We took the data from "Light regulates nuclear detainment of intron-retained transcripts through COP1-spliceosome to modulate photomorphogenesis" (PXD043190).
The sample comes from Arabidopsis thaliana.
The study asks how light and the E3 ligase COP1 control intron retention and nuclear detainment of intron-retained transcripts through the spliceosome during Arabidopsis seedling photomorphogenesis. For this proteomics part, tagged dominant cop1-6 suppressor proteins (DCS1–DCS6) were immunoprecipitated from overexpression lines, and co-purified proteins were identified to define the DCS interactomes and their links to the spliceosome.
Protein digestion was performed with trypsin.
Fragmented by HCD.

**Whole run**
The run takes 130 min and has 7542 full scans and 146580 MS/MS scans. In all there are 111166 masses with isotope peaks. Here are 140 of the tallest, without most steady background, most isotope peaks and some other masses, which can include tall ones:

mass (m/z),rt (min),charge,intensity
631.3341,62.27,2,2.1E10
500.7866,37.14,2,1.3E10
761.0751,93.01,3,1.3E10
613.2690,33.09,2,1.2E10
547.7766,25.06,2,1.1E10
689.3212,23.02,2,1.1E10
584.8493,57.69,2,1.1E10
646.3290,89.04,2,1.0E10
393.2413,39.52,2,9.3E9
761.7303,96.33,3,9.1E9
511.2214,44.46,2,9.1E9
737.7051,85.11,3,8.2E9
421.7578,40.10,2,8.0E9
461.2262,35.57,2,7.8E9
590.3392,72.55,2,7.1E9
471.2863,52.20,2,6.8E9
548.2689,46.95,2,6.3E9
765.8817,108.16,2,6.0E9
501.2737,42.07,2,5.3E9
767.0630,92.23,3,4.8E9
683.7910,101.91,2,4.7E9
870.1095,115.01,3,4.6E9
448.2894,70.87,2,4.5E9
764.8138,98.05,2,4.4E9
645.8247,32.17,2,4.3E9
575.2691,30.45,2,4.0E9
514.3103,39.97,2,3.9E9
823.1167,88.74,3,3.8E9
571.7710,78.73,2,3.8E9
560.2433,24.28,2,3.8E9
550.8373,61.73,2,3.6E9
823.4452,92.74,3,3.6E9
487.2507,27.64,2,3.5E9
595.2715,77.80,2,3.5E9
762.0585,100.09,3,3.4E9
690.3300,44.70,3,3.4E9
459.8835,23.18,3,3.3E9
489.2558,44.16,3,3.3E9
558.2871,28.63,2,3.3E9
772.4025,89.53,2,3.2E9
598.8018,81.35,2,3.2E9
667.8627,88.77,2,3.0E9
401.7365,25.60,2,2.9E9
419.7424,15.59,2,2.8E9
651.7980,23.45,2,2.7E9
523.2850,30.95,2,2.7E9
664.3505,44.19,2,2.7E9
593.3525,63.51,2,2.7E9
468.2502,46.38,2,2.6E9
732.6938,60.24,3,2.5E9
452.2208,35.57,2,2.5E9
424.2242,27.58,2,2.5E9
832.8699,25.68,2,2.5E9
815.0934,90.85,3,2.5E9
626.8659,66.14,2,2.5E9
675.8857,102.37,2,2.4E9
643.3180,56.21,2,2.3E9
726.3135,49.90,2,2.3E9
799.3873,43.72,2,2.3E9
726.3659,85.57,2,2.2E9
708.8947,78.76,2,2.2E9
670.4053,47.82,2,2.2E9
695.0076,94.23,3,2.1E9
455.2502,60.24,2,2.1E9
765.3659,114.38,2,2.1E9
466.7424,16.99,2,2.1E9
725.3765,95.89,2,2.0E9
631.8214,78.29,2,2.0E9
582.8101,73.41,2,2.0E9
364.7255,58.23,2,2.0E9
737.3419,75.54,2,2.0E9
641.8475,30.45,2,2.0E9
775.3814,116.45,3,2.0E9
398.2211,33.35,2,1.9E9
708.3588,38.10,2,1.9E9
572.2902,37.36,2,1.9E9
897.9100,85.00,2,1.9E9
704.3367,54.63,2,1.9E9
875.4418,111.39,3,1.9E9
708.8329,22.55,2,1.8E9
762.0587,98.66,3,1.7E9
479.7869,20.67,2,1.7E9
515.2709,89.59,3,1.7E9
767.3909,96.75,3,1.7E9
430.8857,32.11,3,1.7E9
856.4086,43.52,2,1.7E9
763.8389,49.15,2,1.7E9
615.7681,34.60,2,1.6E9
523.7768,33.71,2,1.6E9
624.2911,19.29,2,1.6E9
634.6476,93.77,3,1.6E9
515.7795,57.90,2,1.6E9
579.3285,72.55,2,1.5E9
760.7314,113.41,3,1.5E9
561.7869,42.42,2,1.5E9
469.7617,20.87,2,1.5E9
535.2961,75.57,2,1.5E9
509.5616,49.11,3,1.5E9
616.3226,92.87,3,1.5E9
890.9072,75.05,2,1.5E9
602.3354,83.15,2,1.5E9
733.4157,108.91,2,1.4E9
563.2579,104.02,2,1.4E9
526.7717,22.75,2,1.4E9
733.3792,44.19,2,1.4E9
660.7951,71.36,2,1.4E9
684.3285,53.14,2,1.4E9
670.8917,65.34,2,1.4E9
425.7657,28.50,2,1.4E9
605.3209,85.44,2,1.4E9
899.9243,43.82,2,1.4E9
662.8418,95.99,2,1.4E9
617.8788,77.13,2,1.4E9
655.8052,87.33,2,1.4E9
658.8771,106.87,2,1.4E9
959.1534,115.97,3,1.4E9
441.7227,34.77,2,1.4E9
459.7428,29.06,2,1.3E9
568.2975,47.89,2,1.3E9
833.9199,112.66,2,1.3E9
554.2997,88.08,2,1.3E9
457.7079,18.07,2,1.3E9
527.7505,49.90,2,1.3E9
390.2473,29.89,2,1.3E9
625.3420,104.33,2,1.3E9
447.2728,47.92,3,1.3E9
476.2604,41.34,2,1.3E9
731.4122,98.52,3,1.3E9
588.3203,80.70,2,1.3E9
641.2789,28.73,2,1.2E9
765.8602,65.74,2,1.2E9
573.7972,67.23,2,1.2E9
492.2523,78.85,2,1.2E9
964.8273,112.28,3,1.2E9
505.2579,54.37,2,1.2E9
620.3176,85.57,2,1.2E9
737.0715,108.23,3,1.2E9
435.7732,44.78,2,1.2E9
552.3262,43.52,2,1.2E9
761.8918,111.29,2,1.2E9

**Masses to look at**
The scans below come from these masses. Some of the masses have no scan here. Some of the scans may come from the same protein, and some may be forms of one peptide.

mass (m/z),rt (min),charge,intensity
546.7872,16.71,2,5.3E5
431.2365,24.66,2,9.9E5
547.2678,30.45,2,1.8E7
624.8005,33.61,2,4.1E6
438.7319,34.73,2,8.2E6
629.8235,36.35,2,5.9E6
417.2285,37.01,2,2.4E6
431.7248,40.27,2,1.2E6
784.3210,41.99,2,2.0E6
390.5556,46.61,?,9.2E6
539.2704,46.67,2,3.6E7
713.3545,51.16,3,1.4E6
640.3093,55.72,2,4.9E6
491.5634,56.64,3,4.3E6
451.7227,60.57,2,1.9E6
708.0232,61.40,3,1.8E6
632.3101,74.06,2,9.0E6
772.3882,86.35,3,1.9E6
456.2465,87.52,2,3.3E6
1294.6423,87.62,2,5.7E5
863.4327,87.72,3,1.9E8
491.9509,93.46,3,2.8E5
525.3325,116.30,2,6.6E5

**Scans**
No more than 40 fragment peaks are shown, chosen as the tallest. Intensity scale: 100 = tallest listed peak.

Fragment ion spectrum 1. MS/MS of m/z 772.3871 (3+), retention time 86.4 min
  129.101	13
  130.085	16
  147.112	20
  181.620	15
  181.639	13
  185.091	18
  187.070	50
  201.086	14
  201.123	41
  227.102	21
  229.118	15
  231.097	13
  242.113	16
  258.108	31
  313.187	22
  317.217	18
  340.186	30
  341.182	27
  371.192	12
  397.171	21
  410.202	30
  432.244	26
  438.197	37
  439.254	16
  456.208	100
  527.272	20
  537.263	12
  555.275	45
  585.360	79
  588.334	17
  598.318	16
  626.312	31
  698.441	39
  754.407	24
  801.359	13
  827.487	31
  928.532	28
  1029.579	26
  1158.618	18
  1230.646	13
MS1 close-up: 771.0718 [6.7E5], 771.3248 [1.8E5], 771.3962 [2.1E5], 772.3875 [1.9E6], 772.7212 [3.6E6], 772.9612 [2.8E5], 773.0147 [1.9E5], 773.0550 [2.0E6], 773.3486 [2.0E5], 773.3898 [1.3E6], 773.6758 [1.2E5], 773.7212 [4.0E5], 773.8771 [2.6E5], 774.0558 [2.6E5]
Candidates, best first: {"EVGEAPATTTEAETTELPEIVK": 0.90}
Peak annotations: 585.360 -> y5; 201.123 -> a2; 698.441 -> y6; 258.108 -> int GEA; 827.487 -> y7; 340.186 -> int ELP; 928.532 -> y8; 341.182 -> int APAT; 1029.579 -> y9; 397.171 -> b4-H2O; 147.112 -> y1; 1158.618 -> y10; 130.085 -> y1-NH3; 439.254 -> int PEIV; 229.118 -> b2; 129.101 -> y1-H2O; 371.192 -> int PATT

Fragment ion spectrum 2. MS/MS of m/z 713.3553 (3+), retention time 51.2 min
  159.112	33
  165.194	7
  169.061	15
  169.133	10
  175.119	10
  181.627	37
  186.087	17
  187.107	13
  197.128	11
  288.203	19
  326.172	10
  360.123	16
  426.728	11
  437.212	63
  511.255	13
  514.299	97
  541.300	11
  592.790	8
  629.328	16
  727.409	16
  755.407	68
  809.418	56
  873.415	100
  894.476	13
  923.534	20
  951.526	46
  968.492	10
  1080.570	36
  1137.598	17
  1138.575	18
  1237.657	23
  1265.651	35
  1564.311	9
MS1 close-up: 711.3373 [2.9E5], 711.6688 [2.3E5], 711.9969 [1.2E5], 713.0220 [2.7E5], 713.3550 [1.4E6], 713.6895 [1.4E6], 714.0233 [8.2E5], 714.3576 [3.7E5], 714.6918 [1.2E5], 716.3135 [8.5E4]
Candidates, best first: {"SVSERPVPVEGQPM[+15.9949]DPELR": 0.99}
Peak annotations: 873.415 -> y7; 514.299 -> y4; 755.407 -> b7; 437.212 -> y7²⁺; 809.418 -> y7-CH4SO; 951.526 -> b9; 1080.570 -> b10; 1265.651 -> b12; 159.112 -> a2; 1237.657 -> a12; 923.534 -> a9; 288.203 -> y2; 186.087 -> int GQ; 1137.598 -> b11; 727.409 -> a7; 629.328 -> y5; 360.123 -> int PM[+15.9949]D; 511.255 -> int PVEGQ; 187.107 -> b2; 426.728 -> b8²⁺; 197.128 -> int PV; 169.133 -> int PV-CO; 175.119 -> y1; 326.172 -> int PVE

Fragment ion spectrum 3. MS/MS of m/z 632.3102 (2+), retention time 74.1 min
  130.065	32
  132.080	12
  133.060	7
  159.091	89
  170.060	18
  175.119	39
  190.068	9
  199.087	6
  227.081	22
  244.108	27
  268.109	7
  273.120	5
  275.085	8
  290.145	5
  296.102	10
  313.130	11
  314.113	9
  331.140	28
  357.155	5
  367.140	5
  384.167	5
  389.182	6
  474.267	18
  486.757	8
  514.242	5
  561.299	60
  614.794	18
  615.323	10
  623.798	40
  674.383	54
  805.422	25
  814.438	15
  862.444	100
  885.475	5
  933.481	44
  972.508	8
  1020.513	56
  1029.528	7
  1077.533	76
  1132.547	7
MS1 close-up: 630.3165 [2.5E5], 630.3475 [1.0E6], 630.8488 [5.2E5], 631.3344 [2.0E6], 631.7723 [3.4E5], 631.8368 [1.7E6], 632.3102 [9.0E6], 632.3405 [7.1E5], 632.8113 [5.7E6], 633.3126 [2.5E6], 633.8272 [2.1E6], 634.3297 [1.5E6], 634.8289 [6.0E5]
Candidates, best first: {"WGSAGMISAIDR": 0.99}
Peak annotations: 862.444 -> y8; 159.091 -> Imm-W; 1077.533 -> y11; 561.299 -> y5; 1020.513 -> y10; 674.383 -> y6; 933.481 -> y9; 623.798 -> precursor-NH3²⁺; 175.119 -> y1; 331.140 -> b3; 244.108 -> b2; 805.422 -> y7; 474.267 -> y4; 313.130 -> b3-H2O; 389.182 -> int GMIS; 384.167 -> b4-H2O; 273.120 -> y2-NH3; 290.145 -> y2

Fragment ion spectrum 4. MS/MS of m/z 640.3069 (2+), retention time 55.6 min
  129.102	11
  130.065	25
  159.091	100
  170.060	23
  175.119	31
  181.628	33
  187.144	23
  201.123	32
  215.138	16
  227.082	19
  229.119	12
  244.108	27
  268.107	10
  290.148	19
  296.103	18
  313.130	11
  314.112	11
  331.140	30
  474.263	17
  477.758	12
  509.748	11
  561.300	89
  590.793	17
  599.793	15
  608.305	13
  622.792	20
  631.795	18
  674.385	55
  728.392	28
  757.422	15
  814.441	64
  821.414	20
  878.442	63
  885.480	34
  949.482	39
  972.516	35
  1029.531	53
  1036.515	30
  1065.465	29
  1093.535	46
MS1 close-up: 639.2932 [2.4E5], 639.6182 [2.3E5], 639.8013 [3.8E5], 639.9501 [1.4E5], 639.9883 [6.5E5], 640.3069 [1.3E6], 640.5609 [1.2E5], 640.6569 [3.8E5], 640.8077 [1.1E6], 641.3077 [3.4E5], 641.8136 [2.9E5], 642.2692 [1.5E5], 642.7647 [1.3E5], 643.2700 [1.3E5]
Against scan 3, this peptide measures about 15.99 Da heavier. The peaks in common include scan 3's b2, b3, y1, y2, y4, y5 and y6. Moved by the same mass: that scan's y7 to 821.414, y8 to 878.442, y9 to 949.482, y10 to 1036.515, y11 to 1093.535.
Candidates, best first: {"WGSAGM[+15.9949]ISAIDR": 0.99}
Peak annotations: 159.091 -> Imm-W; 561.300 -> y5; 814.441 -> y8-CH4SO; 878.442 -> y8; 674.385 -> y6; 1029.531 -> y11-CH4SO; 1093.535 -> y11; 949.482 -> y9; 972.516 -> y10-CH4SO; 885.480 -> y9-CH4SO; 201.123 -> int IS; 175.119 -> y1; 331.140 -> b3; 1036.515 -> y10; 244.108 -> b2; 821.414 -> y7; 290.148 -> y2; 631.795 -> precursor-NH3²⁺; 474.263 -> y4; 757.422 -> y7-CH4SO; 229.119 -> int ID; 313.130 -> b3-H2O; 509.748 -> y10-H2O²⁺

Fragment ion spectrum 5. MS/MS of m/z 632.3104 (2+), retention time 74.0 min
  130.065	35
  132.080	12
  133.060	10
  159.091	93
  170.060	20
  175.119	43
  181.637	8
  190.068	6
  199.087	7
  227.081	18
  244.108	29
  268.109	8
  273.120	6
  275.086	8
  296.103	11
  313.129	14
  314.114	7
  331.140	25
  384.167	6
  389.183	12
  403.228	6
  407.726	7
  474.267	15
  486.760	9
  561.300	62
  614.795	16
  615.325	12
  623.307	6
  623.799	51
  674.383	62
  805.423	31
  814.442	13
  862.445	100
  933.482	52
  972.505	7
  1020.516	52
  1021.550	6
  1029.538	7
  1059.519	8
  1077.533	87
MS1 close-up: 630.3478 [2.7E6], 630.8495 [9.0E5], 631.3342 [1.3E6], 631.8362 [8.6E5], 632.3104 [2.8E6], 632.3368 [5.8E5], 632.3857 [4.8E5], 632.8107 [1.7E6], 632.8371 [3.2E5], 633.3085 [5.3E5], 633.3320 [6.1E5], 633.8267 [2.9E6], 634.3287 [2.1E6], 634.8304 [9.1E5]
Same precursor as scan 3 and at about the same time. Recurring here: scan 3's y4, y5, y6, y7, y8, y9, y10 and y11.
Candidates, best first: {"WGSAGMISAIDR": 0.99}
Peak annotations: 862.445 -> y8; 159.091 -> Imm-W; 1077.533 -> y11; 561.300 -> y5; 674.383 -> y6; 933.482 -> y9; 1020.516 -> y10; 623.799 -> precursor-NH3²⁺; 175.119 -> y1; 805.423 -> y7; 244.108 -> b2; 331.140 -> b3; 474.267 -> y4; 313.129 -> b3-H2O; 389.183 -> int GMIS; 1059.519 -> y11-H2O; 384.167 -> b4-H2O; 403.228 -> y3; 273.120 -> y2-NH3; 623.307 -> precursor-H2O²⁺

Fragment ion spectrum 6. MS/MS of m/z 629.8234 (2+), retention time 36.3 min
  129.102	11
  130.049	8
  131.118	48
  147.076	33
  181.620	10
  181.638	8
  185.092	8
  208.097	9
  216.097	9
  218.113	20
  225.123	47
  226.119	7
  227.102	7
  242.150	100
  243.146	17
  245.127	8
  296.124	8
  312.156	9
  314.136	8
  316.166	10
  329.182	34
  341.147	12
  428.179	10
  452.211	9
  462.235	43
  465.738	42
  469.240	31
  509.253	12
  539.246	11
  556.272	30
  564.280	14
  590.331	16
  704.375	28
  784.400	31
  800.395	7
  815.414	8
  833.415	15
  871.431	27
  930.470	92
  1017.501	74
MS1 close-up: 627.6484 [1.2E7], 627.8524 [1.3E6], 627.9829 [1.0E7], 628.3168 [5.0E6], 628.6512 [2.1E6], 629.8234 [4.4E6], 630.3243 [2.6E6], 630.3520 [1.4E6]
Candidates, best first: {"LQSPENKPFAQ": 0.99}
Peak annotations: 242.150 -> b2; 930.470 -> y8; 1017.501 -> y9; 225.123 -> b2-NH3; 462.235 -> y4; 465.738 -> y8²⁺; 329.182 -> b3; 147.076 -> y1; 469.240 -> int PENK; 704.375 -> y6; 218.113 -> y2; 243.146 -> int NK; 590.331 -> y5; 833.415 -> y7; 564.280 -> y10-H2O²⁺; 341.147 -> int PEN; 509.253 -> y9²⁺; 316.166 -> int PFA; 428.179 -> int SPEN; 216.097 -> int QS; 312.156 -> b3-NH3; 314.136 -> int SPE; 185.092 -> int SP; 130.049 -> y1-NH3; 296.124 -> int SPE-H2O; 245.127 -> int PF; 227.102 -> int PE

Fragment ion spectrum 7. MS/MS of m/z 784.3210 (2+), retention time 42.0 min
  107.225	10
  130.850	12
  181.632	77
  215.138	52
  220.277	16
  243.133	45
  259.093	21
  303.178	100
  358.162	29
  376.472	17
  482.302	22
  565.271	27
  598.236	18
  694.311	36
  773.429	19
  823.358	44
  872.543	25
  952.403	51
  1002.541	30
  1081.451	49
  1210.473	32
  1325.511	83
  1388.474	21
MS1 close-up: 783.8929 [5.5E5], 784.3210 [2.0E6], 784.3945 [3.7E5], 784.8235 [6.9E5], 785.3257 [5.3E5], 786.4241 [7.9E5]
Candidates, best first: {"IEDEEEEEFDQR": 0.99}
Peak annotations: 303.178 -> y2; 1325.511 -> y10; 215.138 -> a2; 952.403 -> y7; 1081.451 -> y8; 243.133 -> b2; 823.358 -> y6; 694.311 -> y5; 1210.473 -> y9; 358.162 -> b3; 565.271 -> y4; 259.093 -> int EE; 598.236 -> b5-H2O

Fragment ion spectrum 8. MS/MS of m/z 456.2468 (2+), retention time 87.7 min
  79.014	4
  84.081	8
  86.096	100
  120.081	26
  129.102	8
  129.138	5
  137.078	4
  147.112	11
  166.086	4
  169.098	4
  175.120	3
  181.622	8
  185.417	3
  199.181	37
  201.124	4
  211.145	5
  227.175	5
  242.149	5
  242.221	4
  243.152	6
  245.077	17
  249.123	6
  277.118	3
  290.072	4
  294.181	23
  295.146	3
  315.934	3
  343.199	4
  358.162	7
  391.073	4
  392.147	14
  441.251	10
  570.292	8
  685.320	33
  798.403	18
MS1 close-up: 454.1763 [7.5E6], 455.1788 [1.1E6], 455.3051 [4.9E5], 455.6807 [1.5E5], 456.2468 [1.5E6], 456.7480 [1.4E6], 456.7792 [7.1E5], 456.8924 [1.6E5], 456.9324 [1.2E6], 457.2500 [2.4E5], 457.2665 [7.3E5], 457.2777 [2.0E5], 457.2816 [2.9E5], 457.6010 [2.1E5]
Candidates, best first: {"LLDEFFK": 0.99}
Peak annotations: 86.096 -> Imm-L/I; 199.181 -> a2; 685.320 -> y5; 120.081 -> Imm-F; 294.181 -> y2; 798.403 -> y6; 245.077 -> int DE; 392.147 -> int DEF; 147.112 -> y1; 441.251 -> y3; 570.292 -> y4; 84.081 -> Imm-K-NH3; 129.102 -> y1-H2O; 358.162 -> int LDE; 249.123 -> int EF-CO; 227.175 -> b2; 295.146 -> int FF; 277.118 -> int EF

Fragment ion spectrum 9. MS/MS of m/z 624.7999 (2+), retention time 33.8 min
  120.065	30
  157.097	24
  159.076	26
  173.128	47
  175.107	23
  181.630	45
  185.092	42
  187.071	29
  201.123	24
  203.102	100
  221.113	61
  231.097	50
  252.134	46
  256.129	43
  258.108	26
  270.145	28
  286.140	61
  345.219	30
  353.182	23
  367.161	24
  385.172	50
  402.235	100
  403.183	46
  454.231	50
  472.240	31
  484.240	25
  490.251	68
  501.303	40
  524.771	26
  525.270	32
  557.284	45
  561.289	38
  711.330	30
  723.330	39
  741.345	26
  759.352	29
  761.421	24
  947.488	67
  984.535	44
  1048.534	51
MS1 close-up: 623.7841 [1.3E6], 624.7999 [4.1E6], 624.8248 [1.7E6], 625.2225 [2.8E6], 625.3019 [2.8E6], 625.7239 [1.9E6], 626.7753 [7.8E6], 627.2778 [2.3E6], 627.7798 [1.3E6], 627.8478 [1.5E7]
Candidates, best first: {"ATTEVGEAPATTT": 0.90}
Peak annotations: 203.102 -> y2-H2O; 490.251 -> y5; 221.113 -> y2; 286.140 -> int EVG; 385.172 -> b4-H2O; 403.183 -> b4; 252.134 -> int PAT-H2O; 256.129 -> b3-H2O; 561.289 -> y6; 472.240 -> y5-H2O; 120.065 -> y1; 759.352 -> b8; 270.145 -> int PAT; 258.108 -> int GEA; 741.345 -> b8-H2O; 484.240 -> b5-H2O

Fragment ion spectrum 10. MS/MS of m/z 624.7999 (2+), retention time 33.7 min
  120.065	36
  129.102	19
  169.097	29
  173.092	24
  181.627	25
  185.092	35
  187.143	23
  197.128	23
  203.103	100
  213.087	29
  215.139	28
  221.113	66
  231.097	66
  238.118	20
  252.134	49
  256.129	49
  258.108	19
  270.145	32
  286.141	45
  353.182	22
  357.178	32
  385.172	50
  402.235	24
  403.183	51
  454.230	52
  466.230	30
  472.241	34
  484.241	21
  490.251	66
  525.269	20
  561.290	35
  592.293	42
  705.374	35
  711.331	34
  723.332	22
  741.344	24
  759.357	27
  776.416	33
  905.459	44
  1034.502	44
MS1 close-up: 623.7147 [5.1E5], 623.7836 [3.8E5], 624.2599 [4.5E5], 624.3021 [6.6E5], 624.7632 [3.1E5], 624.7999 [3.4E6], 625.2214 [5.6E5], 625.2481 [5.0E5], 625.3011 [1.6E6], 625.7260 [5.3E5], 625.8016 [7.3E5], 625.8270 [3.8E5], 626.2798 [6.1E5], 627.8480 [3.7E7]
Same precursor as scan 9 and at about the same time. Recurring here: scan 9's b4, b8, y1, y2, y5 and y6.
Candidates, best first: {"ATTEVGEAPATTT": 0.99}
Peak annotations: 203.103 -> y2-H2O; 490.251 -> y5; 221.113 -> y2; 403.183 -> b4; 385.172 -> b4-H2O; 256.129 -> b3-H2O; 252.134 -> int PAT-H2O; 286.141 -> int EVG; 120.065 -> y1; 561.290 -> y6; 472.241 -> y5-H2O; 270.145 -> int PAT; 357.178 -> int VGEA; 759.357 -> b8; 173.092 -> b2; 741.344 -> b8-H2O; 484.241 -> b5-H2O; 258.108 -> int GEA

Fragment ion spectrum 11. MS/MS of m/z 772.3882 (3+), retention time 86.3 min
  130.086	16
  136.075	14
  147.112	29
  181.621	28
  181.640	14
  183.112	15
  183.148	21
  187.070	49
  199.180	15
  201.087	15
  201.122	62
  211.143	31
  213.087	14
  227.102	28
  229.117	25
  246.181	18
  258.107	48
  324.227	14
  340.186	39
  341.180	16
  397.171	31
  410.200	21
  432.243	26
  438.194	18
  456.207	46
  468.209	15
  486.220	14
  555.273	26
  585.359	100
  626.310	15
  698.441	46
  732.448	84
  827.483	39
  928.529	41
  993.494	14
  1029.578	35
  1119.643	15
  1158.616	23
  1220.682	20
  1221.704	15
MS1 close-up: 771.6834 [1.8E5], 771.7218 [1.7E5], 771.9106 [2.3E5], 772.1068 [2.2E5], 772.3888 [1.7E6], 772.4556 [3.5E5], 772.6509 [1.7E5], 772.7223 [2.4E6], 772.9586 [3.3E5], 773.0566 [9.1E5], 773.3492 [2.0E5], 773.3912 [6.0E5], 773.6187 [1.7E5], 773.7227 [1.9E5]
The same precursor as scan 1 and at about the same time. The peaks in common include scan 1's b2, y1, y5, y6, y7, y8, y9 and y10.
Candidates, best first: {"EVGEAPATTTEAETTELPEIVK": 0.90}
Peak annotations: 585.359 -> y5; 201.122 -> a2; 187.070 -> int GE; 258.107 -> int GEA; 698.441 -> y6; 928.529 -> y8; 340.186 -> int ELP; 827.483 -> y7; 1029.578 -> y9; 397.171 -> b4-H2O; 211.143 -> int LP; 147.112 -> y1; 227.102 -> int PE; 229.117 -> b2; 1158.616 -> y10; 183.148 -> int LP-CO; 246.181 -> y2; 130.086 -> y1-NH3; 341.180 -> int APAT; 468.209 -> b5-H2O; 201.087 -> int EA; 486.220 -> b5

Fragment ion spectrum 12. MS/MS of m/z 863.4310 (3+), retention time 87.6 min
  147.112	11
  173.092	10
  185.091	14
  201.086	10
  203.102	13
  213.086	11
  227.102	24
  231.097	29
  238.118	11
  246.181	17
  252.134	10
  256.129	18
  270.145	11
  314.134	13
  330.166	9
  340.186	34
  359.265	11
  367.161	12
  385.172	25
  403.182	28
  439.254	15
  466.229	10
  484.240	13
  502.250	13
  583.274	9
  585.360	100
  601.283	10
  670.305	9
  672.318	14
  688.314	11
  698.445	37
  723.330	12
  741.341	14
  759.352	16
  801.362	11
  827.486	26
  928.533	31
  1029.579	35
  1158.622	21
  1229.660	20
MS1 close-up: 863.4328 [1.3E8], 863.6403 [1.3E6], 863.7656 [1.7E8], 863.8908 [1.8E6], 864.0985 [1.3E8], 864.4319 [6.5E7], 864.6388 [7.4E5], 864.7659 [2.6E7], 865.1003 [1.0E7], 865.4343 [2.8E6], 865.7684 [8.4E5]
Relative to scan 11, this peptide measures about 273.13 Da heavier. Shared peaks include scan 11's y1, y2, y5, y6, y7, y8, y9 and y10. Moved by the same mass: that scan's b2 to 502.250 (b5 here), b5 to 759.352 (b8 here).
Candidates, best first: {"ATTEVGEAPATTTEAETTELPEIVK": 0.99}
Peak annotations: 585.360 -> y5; 698.445 -> y6; 1029.579 -> y9; 340.186 -> int ELP; 928.533 -> y8; 231.097 -> int TE; 403.182 -> b4; 827.486 -> y7; 385.172 -> b4-H2O; 227.102 -> int PE; 1158.622 -> y10; 1229.660 -> y11; 256.129 -> b3-H2O; 246.181 -> y2; 759.352 -> b8; 439.254 -> int PEIV; 185.091 -> int TT-H2O; 741.341 -> b8-H2O; 502.250 -> b5; 203.102 -> int TT; 484.240 -> b5-H2O; 359.265 -> y3; 270.145 -> int PAT; 147.112 -> y1; 688.314 -> b7; 213.086 -> int TE-H2O; 601.283 -> int PATTTE; 252.134 -> int PAT-H2O; 201.086 -> int EA; 173.092 -> b2; 670.305 -> b7-H2O; 330.166 -> int TEV

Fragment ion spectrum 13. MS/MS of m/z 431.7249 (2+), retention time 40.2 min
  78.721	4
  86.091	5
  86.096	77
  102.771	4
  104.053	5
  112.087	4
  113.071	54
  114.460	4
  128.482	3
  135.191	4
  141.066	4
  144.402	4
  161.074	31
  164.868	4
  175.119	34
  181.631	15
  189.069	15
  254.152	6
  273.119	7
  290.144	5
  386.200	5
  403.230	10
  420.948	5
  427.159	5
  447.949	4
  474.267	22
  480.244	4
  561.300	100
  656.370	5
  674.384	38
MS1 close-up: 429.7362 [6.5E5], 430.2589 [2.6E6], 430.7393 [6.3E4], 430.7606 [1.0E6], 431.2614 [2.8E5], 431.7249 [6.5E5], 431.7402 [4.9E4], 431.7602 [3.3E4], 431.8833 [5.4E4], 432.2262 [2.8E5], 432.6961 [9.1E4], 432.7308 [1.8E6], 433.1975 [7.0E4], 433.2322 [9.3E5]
Relative to scan 3, this peptide measures about 401.17 Da lighter. The peaks in common include that scan's y1, y2, y4, y5 and y6.
Candidates, best first: {"GMISAIDR": 0.99}
Peak annotations: 561.300 -> y5; 86.096 -> Imm-L/I; 674.384 -> y6; 175.119 -> y1; 161.074 -> a2; 474.267 -> y4; 189.069 -> b2; 403.230 -> y3; 273.119 -> y2-NH3; 656.370 -> y6-H2O; 386.200 -> y3-NH3; 104.053 -> Imm-M; 290.144 -> y2; 112.087 -> Imm-R-NH3

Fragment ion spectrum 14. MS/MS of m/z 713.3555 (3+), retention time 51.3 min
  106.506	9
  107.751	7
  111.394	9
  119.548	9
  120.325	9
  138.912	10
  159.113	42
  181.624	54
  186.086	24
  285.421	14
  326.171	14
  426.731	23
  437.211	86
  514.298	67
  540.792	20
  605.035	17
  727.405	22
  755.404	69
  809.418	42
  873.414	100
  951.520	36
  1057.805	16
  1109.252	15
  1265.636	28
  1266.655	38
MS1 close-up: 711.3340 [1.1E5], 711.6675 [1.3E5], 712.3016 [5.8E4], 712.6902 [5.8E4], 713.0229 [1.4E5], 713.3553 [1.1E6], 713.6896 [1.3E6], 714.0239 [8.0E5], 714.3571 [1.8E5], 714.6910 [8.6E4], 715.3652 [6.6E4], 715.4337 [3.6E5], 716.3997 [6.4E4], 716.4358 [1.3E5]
The same precursor as scan 2 and at about the same time. Shared peaks include that scan's b7, b8²⁺, b9, b12, y4, y7 and y7²⁺.
Candidates, best first: {"SVSERPVPVEGQPM[+15.9949]DPELR": 0.90}
Peak annotations: 873.414 -> y7; 437.211 -> y7²⁺; 755.404 -> b7; 514.298 -> y4; 809.418 -> y7-CH4SO; 159.113 -> a2; 951.520 -> b9; 1265.636 -> b12; 186.086 -> int GQ; 426.731 -> b8²⁺; 727.405 -> a7; 540.792 -> b10²⁺; 326.171 -> int PVE

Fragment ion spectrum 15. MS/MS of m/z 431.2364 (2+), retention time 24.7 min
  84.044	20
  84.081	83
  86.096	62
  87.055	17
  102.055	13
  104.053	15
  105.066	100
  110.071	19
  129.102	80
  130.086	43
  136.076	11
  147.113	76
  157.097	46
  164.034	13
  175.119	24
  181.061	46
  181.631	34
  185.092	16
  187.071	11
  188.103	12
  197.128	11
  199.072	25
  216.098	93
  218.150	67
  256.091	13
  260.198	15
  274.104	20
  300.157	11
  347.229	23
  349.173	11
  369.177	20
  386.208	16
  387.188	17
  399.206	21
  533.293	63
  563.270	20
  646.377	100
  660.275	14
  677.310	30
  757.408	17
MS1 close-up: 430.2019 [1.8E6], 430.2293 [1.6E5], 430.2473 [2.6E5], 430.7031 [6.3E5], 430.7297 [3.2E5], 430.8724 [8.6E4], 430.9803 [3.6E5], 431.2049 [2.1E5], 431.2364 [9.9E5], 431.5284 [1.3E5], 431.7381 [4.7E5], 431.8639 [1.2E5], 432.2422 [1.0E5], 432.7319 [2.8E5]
Candidates, best first: {"SQLGESLK": 0.99}
Peak annotations: 646.377 -> y6; 216.098 -> b2; 84.081 -> Imm-K-NH3; 129.102 -> y1-H2O; 147.113 -> y1; 533.293 -> y5; 86.096 -> Imm-L/I; 130.086 -> y1-NH3; 199.072 -> b2-NH3; 347.229 -> y3; 369.177 -> b4-NH3; 84.044 -> Imm-E-H2O; 274.104 -> int GES; 387.188 -> int LGES; 757.408 -> y7-NH3; 260.198 -> y2; 256.091 -> int GES-H2O; 102.055 -> Imm-E; 188.103 -> a2; 300.157 -> int LGE; 187.071 -> int GE

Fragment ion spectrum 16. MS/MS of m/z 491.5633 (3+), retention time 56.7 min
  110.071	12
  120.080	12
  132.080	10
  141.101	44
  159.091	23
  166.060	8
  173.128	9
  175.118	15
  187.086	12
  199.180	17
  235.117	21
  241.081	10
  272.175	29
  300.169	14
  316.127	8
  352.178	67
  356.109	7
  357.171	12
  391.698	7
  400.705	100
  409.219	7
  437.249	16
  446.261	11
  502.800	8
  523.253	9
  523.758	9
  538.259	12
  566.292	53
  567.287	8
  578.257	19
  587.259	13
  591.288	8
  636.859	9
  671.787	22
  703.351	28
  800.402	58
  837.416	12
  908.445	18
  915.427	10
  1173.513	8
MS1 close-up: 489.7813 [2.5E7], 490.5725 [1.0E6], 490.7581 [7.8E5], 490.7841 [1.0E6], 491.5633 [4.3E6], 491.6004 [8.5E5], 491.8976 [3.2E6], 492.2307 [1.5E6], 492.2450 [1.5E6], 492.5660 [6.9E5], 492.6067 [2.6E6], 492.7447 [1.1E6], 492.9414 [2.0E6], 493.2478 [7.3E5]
Candidates, best first: {"LWEEDPHEYVR": 0.99}
Peak annotations: 400.705 -> y6²⁺; 352.178 -> y5²⁺; 800.402 -> y6; 566.292 -> y4; 272.175 -> a2; 703.351 -> y5; 159.091 -> Imm-W; 671.787 -> y10-NH3²⁺; 235.117 -> int PH; 578.257 -> y9-H2O²⁺; 437.249 -> y3; 175.118 -> y1; 300.169 -> b2; 587.259 -> y9²⁺; 110.071 -> Imm-H; 915.427 -> y7; 316.127 -> int WE; 1173.513 -> y9; 391.698 -> y6-H2O²⁺

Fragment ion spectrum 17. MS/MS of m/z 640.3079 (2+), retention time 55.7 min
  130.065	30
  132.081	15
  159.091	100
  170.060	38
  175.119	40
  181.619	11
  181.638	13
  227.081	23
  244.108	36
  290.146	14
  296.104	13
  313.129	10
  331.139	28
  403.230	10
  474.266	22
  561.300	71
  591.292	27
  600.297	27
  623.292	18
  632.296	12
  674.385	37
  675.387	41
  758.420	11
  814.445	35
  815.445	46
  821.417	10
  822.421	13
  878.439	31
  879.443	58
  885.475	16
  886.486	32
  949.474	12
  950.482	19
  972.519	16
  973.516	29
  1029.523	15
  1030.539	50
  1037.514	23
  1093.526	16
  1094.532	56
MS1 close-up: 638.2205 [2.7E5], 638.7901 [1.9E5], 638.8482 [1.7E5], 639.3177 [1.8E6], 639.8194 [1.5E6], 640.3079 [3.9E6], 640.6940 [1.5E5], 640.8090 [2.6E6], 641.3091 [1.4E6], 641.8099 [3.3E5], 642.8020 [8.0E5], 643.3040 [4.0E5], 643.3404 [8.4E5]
The same precursor as scan 4 and at about the same time. Shared peaks include that scan's y2, y4, y5, y6, y7, y8, y9 and y11.
Candidates, best first: {"WGSAGM[+15.9949]ISAIDR": 0.99}
Peak annotations: 159.091 -> Imm-W; 561.300 -> y5; 175.119 -> y1; 674.385 -> y6; 244.108 -> b2; 814.445 -> y8-CH4SO; 878.439 -> y8; 331.139 -> b3; 474.266 -> y4; 885.475 -> y9-CH4SO; 1093.526 -> y11; 290.146 -> y2; 949.474 -> y9; 313.129 -> b3-H2O; 821.417 -> y7; 403.230 -> y3

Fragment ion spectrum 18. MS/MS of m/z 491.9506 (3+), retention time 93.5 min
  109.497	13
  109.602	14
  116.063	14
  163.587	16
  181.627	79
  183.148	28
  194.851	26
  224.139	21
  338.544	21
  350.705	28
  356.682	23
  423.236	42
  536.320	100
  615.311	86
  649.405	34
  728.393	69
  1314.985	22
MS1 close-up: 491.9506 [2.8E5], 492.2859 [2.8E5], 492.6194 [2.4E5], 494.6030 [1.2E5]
Candidates, best first: {"TLREDLPLLFTR": 0.90}
Peak annotations: 536.320 -> y4; 615.311 -> b5; 728.393 -> b6; 423.236 -> y3; 649.405 -> y5

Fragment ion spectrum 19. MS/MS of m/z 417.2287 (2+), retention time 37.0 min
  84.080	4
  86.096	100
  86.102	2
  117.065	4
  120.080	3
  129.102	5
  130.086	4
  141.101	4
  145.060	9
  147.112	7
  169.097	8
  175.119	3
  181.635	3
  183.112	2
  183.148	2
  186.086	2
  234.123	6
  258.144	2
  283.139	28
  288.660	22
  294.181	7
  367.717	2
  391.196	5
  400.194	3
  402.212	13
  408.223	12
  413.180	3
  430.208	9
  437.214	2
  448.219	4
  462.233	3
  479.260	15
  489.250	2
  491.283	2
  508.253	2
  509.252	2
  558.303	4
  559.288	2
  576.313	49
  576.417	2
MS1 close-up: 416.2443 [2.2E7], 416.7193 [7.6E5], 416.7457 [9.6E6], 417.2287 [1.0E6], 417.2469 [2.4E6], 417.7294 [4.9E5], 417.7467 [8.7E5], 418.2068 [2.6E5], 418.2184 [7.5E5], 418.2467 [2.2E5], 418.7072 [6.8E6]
Candidates, best first: {"SGLPANFK": 0.95}
Peak annotations: 86.096 -> Imm-L/I; 576.313 -> y5; 283.139 -> int PAN; 288.660 -> y5²⁺; 479.260 -> y4; 408.223 -> y3; 145.060 -> b2; 430.208 -> int PANF; 169.097 -> int PA; 147.112 -> y1; 294.181 -> y2; 391.196 -> y3-NH3; 129.102 -> y1-H2O; 117.065 -> a2; 141.101 -> int PA-CO; 84.080 -> Imm-K-NH3; 130.086 -> y1-NH3; 462.233 -> y4-NH3; 120.080 -> Imm-F; 186.086 -> int AN; 258.144 -> b3; 559.288 -> y5-NH3

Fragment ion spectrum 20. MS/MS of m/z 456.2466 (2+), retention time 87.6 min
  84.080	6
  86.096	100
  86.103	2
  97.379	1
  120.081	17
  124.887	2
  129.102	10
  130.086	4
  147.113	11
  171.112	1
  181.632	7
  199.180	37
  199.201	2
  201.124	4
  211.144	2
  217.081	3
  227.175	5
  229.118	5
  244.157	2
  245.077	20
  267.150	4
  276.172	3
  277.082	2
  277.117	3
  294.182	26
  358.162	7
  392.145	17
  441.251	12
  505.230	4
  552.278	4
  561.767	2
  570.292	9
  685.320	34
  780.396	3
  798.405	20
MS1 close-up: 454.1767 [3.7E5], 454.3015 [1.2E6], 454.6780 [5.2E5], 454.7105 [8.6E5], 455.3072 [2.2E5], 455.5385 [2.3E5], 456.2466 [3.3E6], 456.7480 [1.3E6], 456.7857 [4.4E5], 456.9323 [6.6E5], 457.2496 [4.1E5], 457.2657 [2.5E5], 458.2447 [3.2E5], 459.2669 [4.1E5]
Same precursor as scan 8 and at about the same time. Recurring here: that scan's b2, y1, y2, y3, y4, y5 and y6.
Candidates, best first: {"LLDEFFK": 0.99}
Peak annotations: 86.096 -> Imm-L/I; 199.180 -> a2; 685.320 -> y5; 294.182 -> y2; 245.077 -> int DE; 798.405 -> y6; 392.145 -> int DEF; 120.081 -> Imm-F; 441.251 -> y3; 147.113 -> y1; 129.102 -> y1-H2O; 570.292 -> y4; 358.162 -> int LDE; 84.080 -> Imm-K-NH3; 229.118 -> int LD; 227.175 -> b2; 130.086 -> y1-NH3; 552.278 -> y4-H2O; 505.230 -> int LDEF; 201.124 -> int LD-CO; 276.172 -> y2-H2O; 277.117 -> int EF; 217.081 -> int DE-CO; 780.396 -> y6-H2O

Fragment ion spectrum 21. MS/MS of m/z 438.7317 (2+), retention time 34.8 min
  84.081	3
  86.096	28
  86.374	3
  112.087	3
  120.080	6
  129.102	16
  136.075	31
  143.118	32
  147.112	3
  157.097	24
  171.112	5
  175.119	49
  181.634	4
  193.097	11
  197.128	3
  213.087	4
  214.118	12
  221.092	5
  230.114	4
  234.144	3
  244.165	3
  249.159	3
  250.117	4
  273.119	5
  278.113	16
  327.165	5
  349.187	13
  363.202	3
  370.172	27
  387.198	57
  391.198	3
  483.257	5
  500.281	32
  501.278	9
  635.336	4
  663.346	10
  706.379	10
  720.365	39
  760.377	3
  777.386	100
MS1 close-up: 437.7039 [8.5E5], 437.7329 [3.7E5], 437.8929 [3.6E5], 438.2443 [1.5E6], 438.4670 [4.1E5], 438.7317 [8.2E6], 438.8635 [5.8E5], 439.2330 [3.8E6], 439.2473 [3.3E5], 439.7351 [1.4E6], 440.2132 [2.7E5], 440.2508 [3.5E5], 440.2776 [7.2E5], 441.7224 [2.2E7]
Candidates, best first: {"VGGYLPDR": 0.99}
Peak annotations: 777.386 -> y7; 387.198 -> y3; 175.119 -> y1; 720.365 -> y6; 500.281 -> y4; 136.075 -> Imm-Y; 86.096 -> Imm-L/I; 370.172 -> y3-NH3; 157.097 -> b2; 129.102 -> a2; 278.113 -> int GGY; 214.118 -> b3; 193.097 -> int GY-CO; 663.346 -> y5; 221.092 -> int GY; 273.119 -> y2-NH3; 483.257 -> y4-NH3; 213.087 -> int PD; 391.198 -> int GGYL; 112.087 -> Imm-R-NH3

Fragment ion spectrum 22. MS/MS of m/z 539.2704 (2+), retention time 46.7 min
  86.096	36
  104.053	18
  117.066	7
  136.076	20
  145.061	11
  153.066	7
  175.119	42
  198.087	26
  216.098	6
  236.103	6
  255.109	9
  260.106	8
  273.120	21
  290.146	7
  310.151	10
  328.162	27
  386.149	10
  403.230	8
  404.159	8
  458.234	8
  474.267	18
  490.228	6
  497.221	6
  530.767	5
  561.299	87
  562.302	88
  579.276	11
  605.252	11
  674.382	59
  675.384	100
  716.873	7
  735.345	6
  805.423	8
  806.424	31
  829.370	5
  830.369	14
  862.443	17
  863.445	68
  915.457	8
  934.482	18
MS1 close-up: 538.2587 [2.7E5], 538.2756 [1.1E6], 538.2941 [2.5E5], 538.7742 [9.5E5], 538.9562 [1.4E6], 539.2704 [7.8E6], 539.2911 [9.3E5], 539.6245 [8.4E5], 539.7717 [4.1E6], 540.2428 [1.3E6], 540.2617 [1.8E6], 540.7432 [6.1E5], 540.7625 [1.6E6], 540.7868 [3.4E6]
Against scan 3, this peptide measures about 186.08 Da lighter. Shared peaks include scan 3's y1, y2, y4, y5, y6, y7 and y8. Shifted by that mass: that scan's b3 to 145.061 (b2 here).
Candidates, best first: {"GSAGMISAIDR": 0.99}
Peak annotations: 561.299 -> y5; 674.382 -> y6; 175.119 -> y1; 86.096 -> Imm-L/I; 198.087 -> b3-H2O; 273.120 -> b4; 104.053 -> Imm-M; 474.267 -> y4; 862.443 -> y8; 145.061 -> b2; 386.149 -> b5-H2O; 255.109 -> b4-H2O; 260.106 -> int AGM; 403.230 -> y3; 805.423 -> y7; 404.159 -> b5; 117.066 -> a2; 290.146 -> y2; 216.098 -> b3

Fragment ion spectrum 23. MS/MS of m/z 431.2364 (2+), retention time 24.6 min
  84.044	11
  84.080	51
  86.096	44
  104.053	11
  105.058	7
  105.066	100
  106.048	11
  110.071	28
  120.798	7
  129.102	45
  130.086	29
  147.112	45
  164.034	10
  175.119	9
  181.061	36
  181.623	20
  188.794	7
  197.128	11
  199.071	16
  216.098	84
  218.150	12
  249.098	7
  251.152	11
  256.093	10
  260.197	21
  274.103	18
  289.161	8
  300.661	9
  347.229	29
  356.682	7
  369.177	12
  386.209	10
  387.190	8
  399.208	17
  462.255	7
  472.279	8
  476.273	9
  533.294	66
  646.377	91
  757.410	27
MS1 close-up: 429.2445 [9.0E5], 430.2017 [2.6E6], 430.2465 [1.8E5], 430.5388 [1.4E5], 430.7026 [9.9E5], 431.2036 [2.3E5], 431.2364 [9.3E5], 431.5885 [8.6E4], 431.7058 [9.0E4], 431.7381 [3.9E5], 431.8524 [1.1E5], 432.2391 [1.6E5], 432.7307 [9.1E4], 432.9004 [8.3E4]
The same precursor as scan 15 and at about the same time. The peaks in common include that scan's b2, y1, y2, y3, y5 and y6.
Candidates, best first: {"SQLGESLK": 0.99}
Peak annotations: 646.377 -> y6; 216.098 -> b2; 533.294 -> y5; 84.080 -> Imm-K-NH3; 147.112 -> y1; 129.102 -> y1-H2O; 86.096 -> Imm-L/I; 347.229 -> y3; 130.086 -> y1-NH3; 757.410 -> y7-NH3; 260.197 -> y2; 274.103 -> int GES; 199.071 -> b2-NH3; 369.177 -> b4-NH3; 84.044 -> Imm-E-H2O; 256.093 -> int GES-H2O; 476.273 -> y4; 387.190 -> int LGES

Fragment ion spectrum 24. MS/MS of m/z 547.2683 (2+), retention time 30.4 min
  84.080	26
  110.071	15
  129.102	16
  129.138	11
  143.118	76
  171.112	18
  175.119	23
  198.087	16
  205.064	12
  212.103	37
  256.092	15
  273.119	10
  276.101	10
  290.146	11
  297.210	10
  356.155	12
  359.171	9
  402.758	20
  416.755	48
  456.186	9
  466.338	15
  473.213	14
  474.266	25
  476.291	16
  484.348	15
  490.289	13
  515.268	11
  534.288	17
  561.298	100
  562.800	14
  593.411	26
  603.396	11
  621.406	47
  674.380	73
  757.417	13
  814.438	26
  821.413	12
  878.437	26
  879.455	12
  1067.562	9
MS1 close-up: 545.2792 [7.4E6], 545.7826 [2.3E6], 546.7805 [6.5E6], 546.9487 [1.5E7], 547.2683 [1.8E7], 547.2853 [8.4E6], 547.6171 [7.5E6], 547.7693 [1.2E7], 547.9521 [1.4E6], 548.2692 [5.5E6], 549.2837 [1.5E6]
Against scan 22, this peptide measures about 16.00 Da heavier. Shared peaks include that scan's b4, y1, y2, y4, y5 and y6. Shifted by that mass: scan 22's y7 to 821.413, y8 to 878.437.
Candidates, best first: {"GSAGM[+15.9949]ISAIDR": 0.99}
Peak annotations: 561.298 -> y5; 674.380 -> y6; 814.438 -> y8-CH4SO; 878.437 -> y8; 474.266 -> y4; 175.119 -> y1; 198.087 -> b3-H2O; 757.417 -> y7-CH4SO; 356.155 -> b5-CH4SO; 821.413 -> y7; 515.268 -> precursor-CH4SO²⁺; 290.146 -> y2; 273.119 -> b4; 276.101 -> int AGM[+15.9949]

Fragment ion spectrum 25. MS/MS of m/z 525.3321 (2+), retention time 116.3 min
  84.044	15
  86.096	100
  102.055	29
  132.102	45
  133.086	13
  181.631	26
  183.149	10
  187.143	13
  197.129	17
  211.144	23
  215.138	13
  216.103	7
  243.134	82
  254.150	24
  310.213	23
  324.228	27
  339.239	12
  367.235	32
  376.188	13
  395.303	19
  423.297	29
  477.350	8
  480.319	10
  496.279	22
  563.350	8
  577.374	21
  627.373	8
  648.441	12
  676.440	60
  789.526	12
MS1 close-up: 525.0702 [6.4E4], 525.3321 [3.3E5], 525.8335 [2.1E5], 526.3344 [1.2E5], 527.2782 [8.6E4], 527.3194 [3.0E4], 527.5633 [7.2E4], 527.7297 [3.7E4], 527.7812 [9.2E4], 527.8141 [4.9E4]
Candidates, best first: {"LPLVPGVLEL": 0.99}
Peak annotations: 86.096 -> Imm-L/I; 243.134 -> y2-H2O; 676.440 -> b7; 132.102 -> y1; 367.235 -> int LVPG; 102.055 -> Imm-E; 423.297 -> b4; 324.228 -> b3; 254.150 -> int VPG; 310.213 -> int PLV; 211.144 -> b2; 496.279 -> int PGVLE; 577.374 -> b6; 395.303 -> a4; 197.129 -> int VP; 84.044 -> Imm-E-H2O; 648.441 -> a7; 789.526 -> b8; 183.149 -> a2; 627.373 -> y6

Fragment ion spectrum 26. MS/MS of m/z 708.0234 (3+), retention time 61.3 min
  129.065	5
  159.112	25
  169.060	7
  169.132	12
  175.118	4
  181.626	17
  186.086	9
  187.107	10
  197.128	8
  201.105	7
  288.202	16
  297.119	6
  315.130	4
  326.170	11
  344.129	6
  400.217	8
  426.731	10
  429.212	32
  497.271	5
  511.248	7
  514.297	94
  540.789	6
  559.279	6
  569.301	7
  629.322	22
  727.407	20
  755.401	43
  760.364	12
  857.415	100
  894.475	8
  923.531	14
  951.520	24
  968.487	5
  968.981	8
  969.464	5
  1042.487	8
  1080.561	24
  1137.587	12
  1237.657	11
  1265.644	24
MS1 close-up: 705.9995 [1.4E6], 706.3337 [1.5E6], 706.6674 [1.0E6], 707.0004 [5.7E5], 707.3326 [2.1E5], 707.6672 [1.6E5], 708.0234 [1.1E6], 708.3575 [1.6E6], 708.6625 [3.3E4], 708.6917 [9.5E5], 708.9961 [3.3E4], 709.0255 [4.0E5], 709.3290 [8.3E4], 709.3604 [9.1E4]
Against scan 2, the neutral mass is about 16.00 Da lighter. The peaks in common include that scan's b9, b10, b11, b12, y1, y2, y4 and y5. Moved by the same mass, divided by the ion's charge: that scan's y7 to 857.415, y7²⁺ to 429.212.
Candidates, best first: {"SVSERPVPVEGQPMDPELR": 0.99}
Peak annotations: 857.415 -> y7; 514.297 -> y4; 755.401 -> b7; 429.212 -> y7²⁺; 159.112 -> a2; 951.520 -> b9; 1265.644 -> b12; 1080.561 -> b10; 629.322 -> y5; 727.407 -> a7; 288.202 -> y2; 923.531 -> a9; 760.364 -> y6; 169.132 -> int PV-CO; 1137.587 -> b11; 326.170 -> int PVE; 1237.657 -> a12; 187.107 -> b2; 426.731 -> b8²⁺; 186.086 -> int GQ; 400.217 -> y3-NH3; 1042.487 -> y9; 968.981 -> y17²⁺ isotope; 197.128 -> int PV; 511.248 -> int PVEGQ; 569.301 -> b11²⁺; 344.129 -> int PMD; 559.279 -> b5; 540.789 -> b10²⁺; 297.119 -> int EGQ-H2O; 497.271 -> y4-NH3; 968.487 -> y17²⁺; 175.118 -> y1; 315.130 -> int EGQ

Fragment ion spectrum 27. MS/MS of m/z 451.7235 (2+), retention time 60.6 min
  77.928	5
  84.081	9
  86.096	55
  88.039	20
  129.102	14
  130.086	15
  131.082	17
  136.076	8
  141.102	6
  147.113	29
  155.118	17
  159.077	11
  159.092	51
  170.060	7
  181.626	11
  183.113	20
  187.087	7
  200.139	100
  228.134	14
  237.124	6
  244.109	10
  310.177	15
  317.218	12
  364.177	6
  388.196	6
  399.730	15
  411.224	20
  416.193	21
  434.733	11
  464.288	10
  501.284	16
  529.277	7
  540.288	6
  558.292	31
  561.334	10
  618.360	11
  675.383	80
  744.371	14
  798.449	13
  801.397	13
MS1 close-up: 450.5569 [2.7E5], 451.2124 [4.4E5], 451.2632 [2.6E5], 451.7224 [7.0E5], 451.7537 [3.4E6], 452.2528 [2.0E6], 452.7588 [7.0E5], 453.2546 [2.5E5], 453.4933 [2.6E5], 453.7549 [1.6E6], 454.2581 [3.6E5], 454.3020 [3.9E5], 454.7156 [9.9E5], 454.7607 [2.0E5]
Candidates, best first: {"TGWFTYK": 0.99}
Peak annotations: 159.092 -> Imm-W; 558.292 -> y4; 147.113 -> y1; 411.224 -> y3; 131.082 -> a2; 130.086 -> y1-NH3; 310.177 -> y2; 129.102 -> y1-H2O; 744.371 -> y5; 801.397 -> y6; 159.077 -> b2; 84.081 -> Imm-K-NH3; 136.076 -> Imm-Y; 364.177 -> y5-NH3²⁺

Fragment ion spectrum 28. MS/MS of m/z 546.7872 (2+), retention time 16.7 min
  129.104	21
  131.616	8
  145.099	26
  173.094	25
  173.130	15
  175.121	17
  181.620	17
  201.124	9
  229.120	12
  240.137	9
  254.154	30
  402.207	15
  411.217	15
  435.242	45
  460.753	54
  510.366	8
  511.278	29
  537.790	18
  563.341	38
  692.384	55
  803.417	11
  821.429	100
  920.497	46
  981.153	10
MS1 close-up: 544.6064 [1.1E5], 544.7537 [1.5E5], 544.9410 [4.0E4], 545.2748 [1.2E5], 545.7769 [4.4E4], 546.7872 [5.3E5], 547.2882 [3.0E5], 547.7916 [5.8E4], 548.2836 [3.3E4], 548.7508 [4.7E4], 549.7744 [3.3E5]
Candidates, best first: {"ATVEEKPYR": 0.99}
Peak annotations: 821.429 -> y6; 692.384 -> y5; 460.753 -> y7²⁺; 920.497 -> y7; 435.242 -> y3; 563.341 -> y4; 254.154 -> b3-H2O; 511.278 -> y8²⁺; 145.099 -> a2; 173.094 -> b2; 537.790 -> precursor-H2O²⁺; 175.121 -> y1; 411.217 -> y6²⁺; 229.120 -> int VE; 803.417 -> y6-H2O

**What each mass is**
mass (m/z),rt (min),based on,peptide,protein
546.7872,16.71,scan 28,ATVEEKPYR,SAD2
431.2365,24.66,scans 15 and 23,SQLGESLK,SAD2
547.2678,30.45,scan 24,GSAGM[+15.9949]ISAIDR,CURT1B
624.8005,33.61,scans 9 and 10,ATTEVGEAPATTT,CURT1B
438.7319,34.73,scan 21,VGGYLPDR,SAD2
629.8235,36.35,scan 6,LQSPENKPFAQ,SAD2
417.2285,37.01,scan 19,SGLPANFK,SAD2
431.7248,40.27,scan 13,GMISAIDR,CURT1B
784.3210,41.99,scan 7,IEDEEEEEFDQR,F20P5.9 protein (O04527)
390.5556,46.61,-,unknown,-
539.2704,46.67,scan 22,GSAGMISAIDR,CURT1B
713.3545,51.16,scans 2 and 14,SVSERPVPVEGQPM[+15.9949]DPELR,SAD2
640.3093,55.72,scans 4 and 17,WGSAGM[+15.9949]ISAIDR,CURT1B
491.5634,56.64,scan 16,LWEEDPHEYVR,SAD2
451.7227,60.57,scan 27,TGWFTYK,CURT1B
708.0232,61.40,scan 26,SVSERPVPVEGQPMDPELR,SAD2
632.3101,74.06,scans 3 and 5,WGSAGMISAIDR,CURT1B
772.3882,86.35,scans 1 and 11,EVGEAPATTTEAETTELPEIVK,CURT1B
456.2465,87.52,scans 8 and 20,LLDEFFK,SAD2 (or a close relative)
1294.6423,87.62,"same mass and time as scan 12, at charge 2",ATTEVGEAPATTTEAETTELPEIVK,CURT1B
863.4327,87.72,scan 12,ATTEVGEAPATTTEAETTELPEIVK,CURT1B
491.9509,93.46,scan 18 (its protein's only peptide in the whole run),TLREDLPLLFTR,hypothetical protein (A0A7G2DVU5) (rests on one peptide)
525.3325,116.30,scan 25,LPLVPGVLEL,CURT1B

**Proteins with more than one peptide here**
- Scans 1, 3, 4, 5, 9, 10, 11, 12, 13, 17, 22, 24, 25 and 27: 8 peptides of Protein CURVATURE THYLAKOID 1B, chloroplastic (CURT1B, Q8LCA1). These scans cover residues 64-88, 115-136 and 142-148 of its 174 residues.
- Scans 2, 6, 8, 14, 15, 16, 19, 20, 21, 23, 26 and 28: 8 peptides of Importin beta-like SAD2 (SAD2, F4IRR2). These scans cover residues 110-117, 235-253, 281-291, 314-321, 368-378, 427-435, 548-554 and 834-841 of its 1040 residues. 1 of the peptides could also come from a close relative.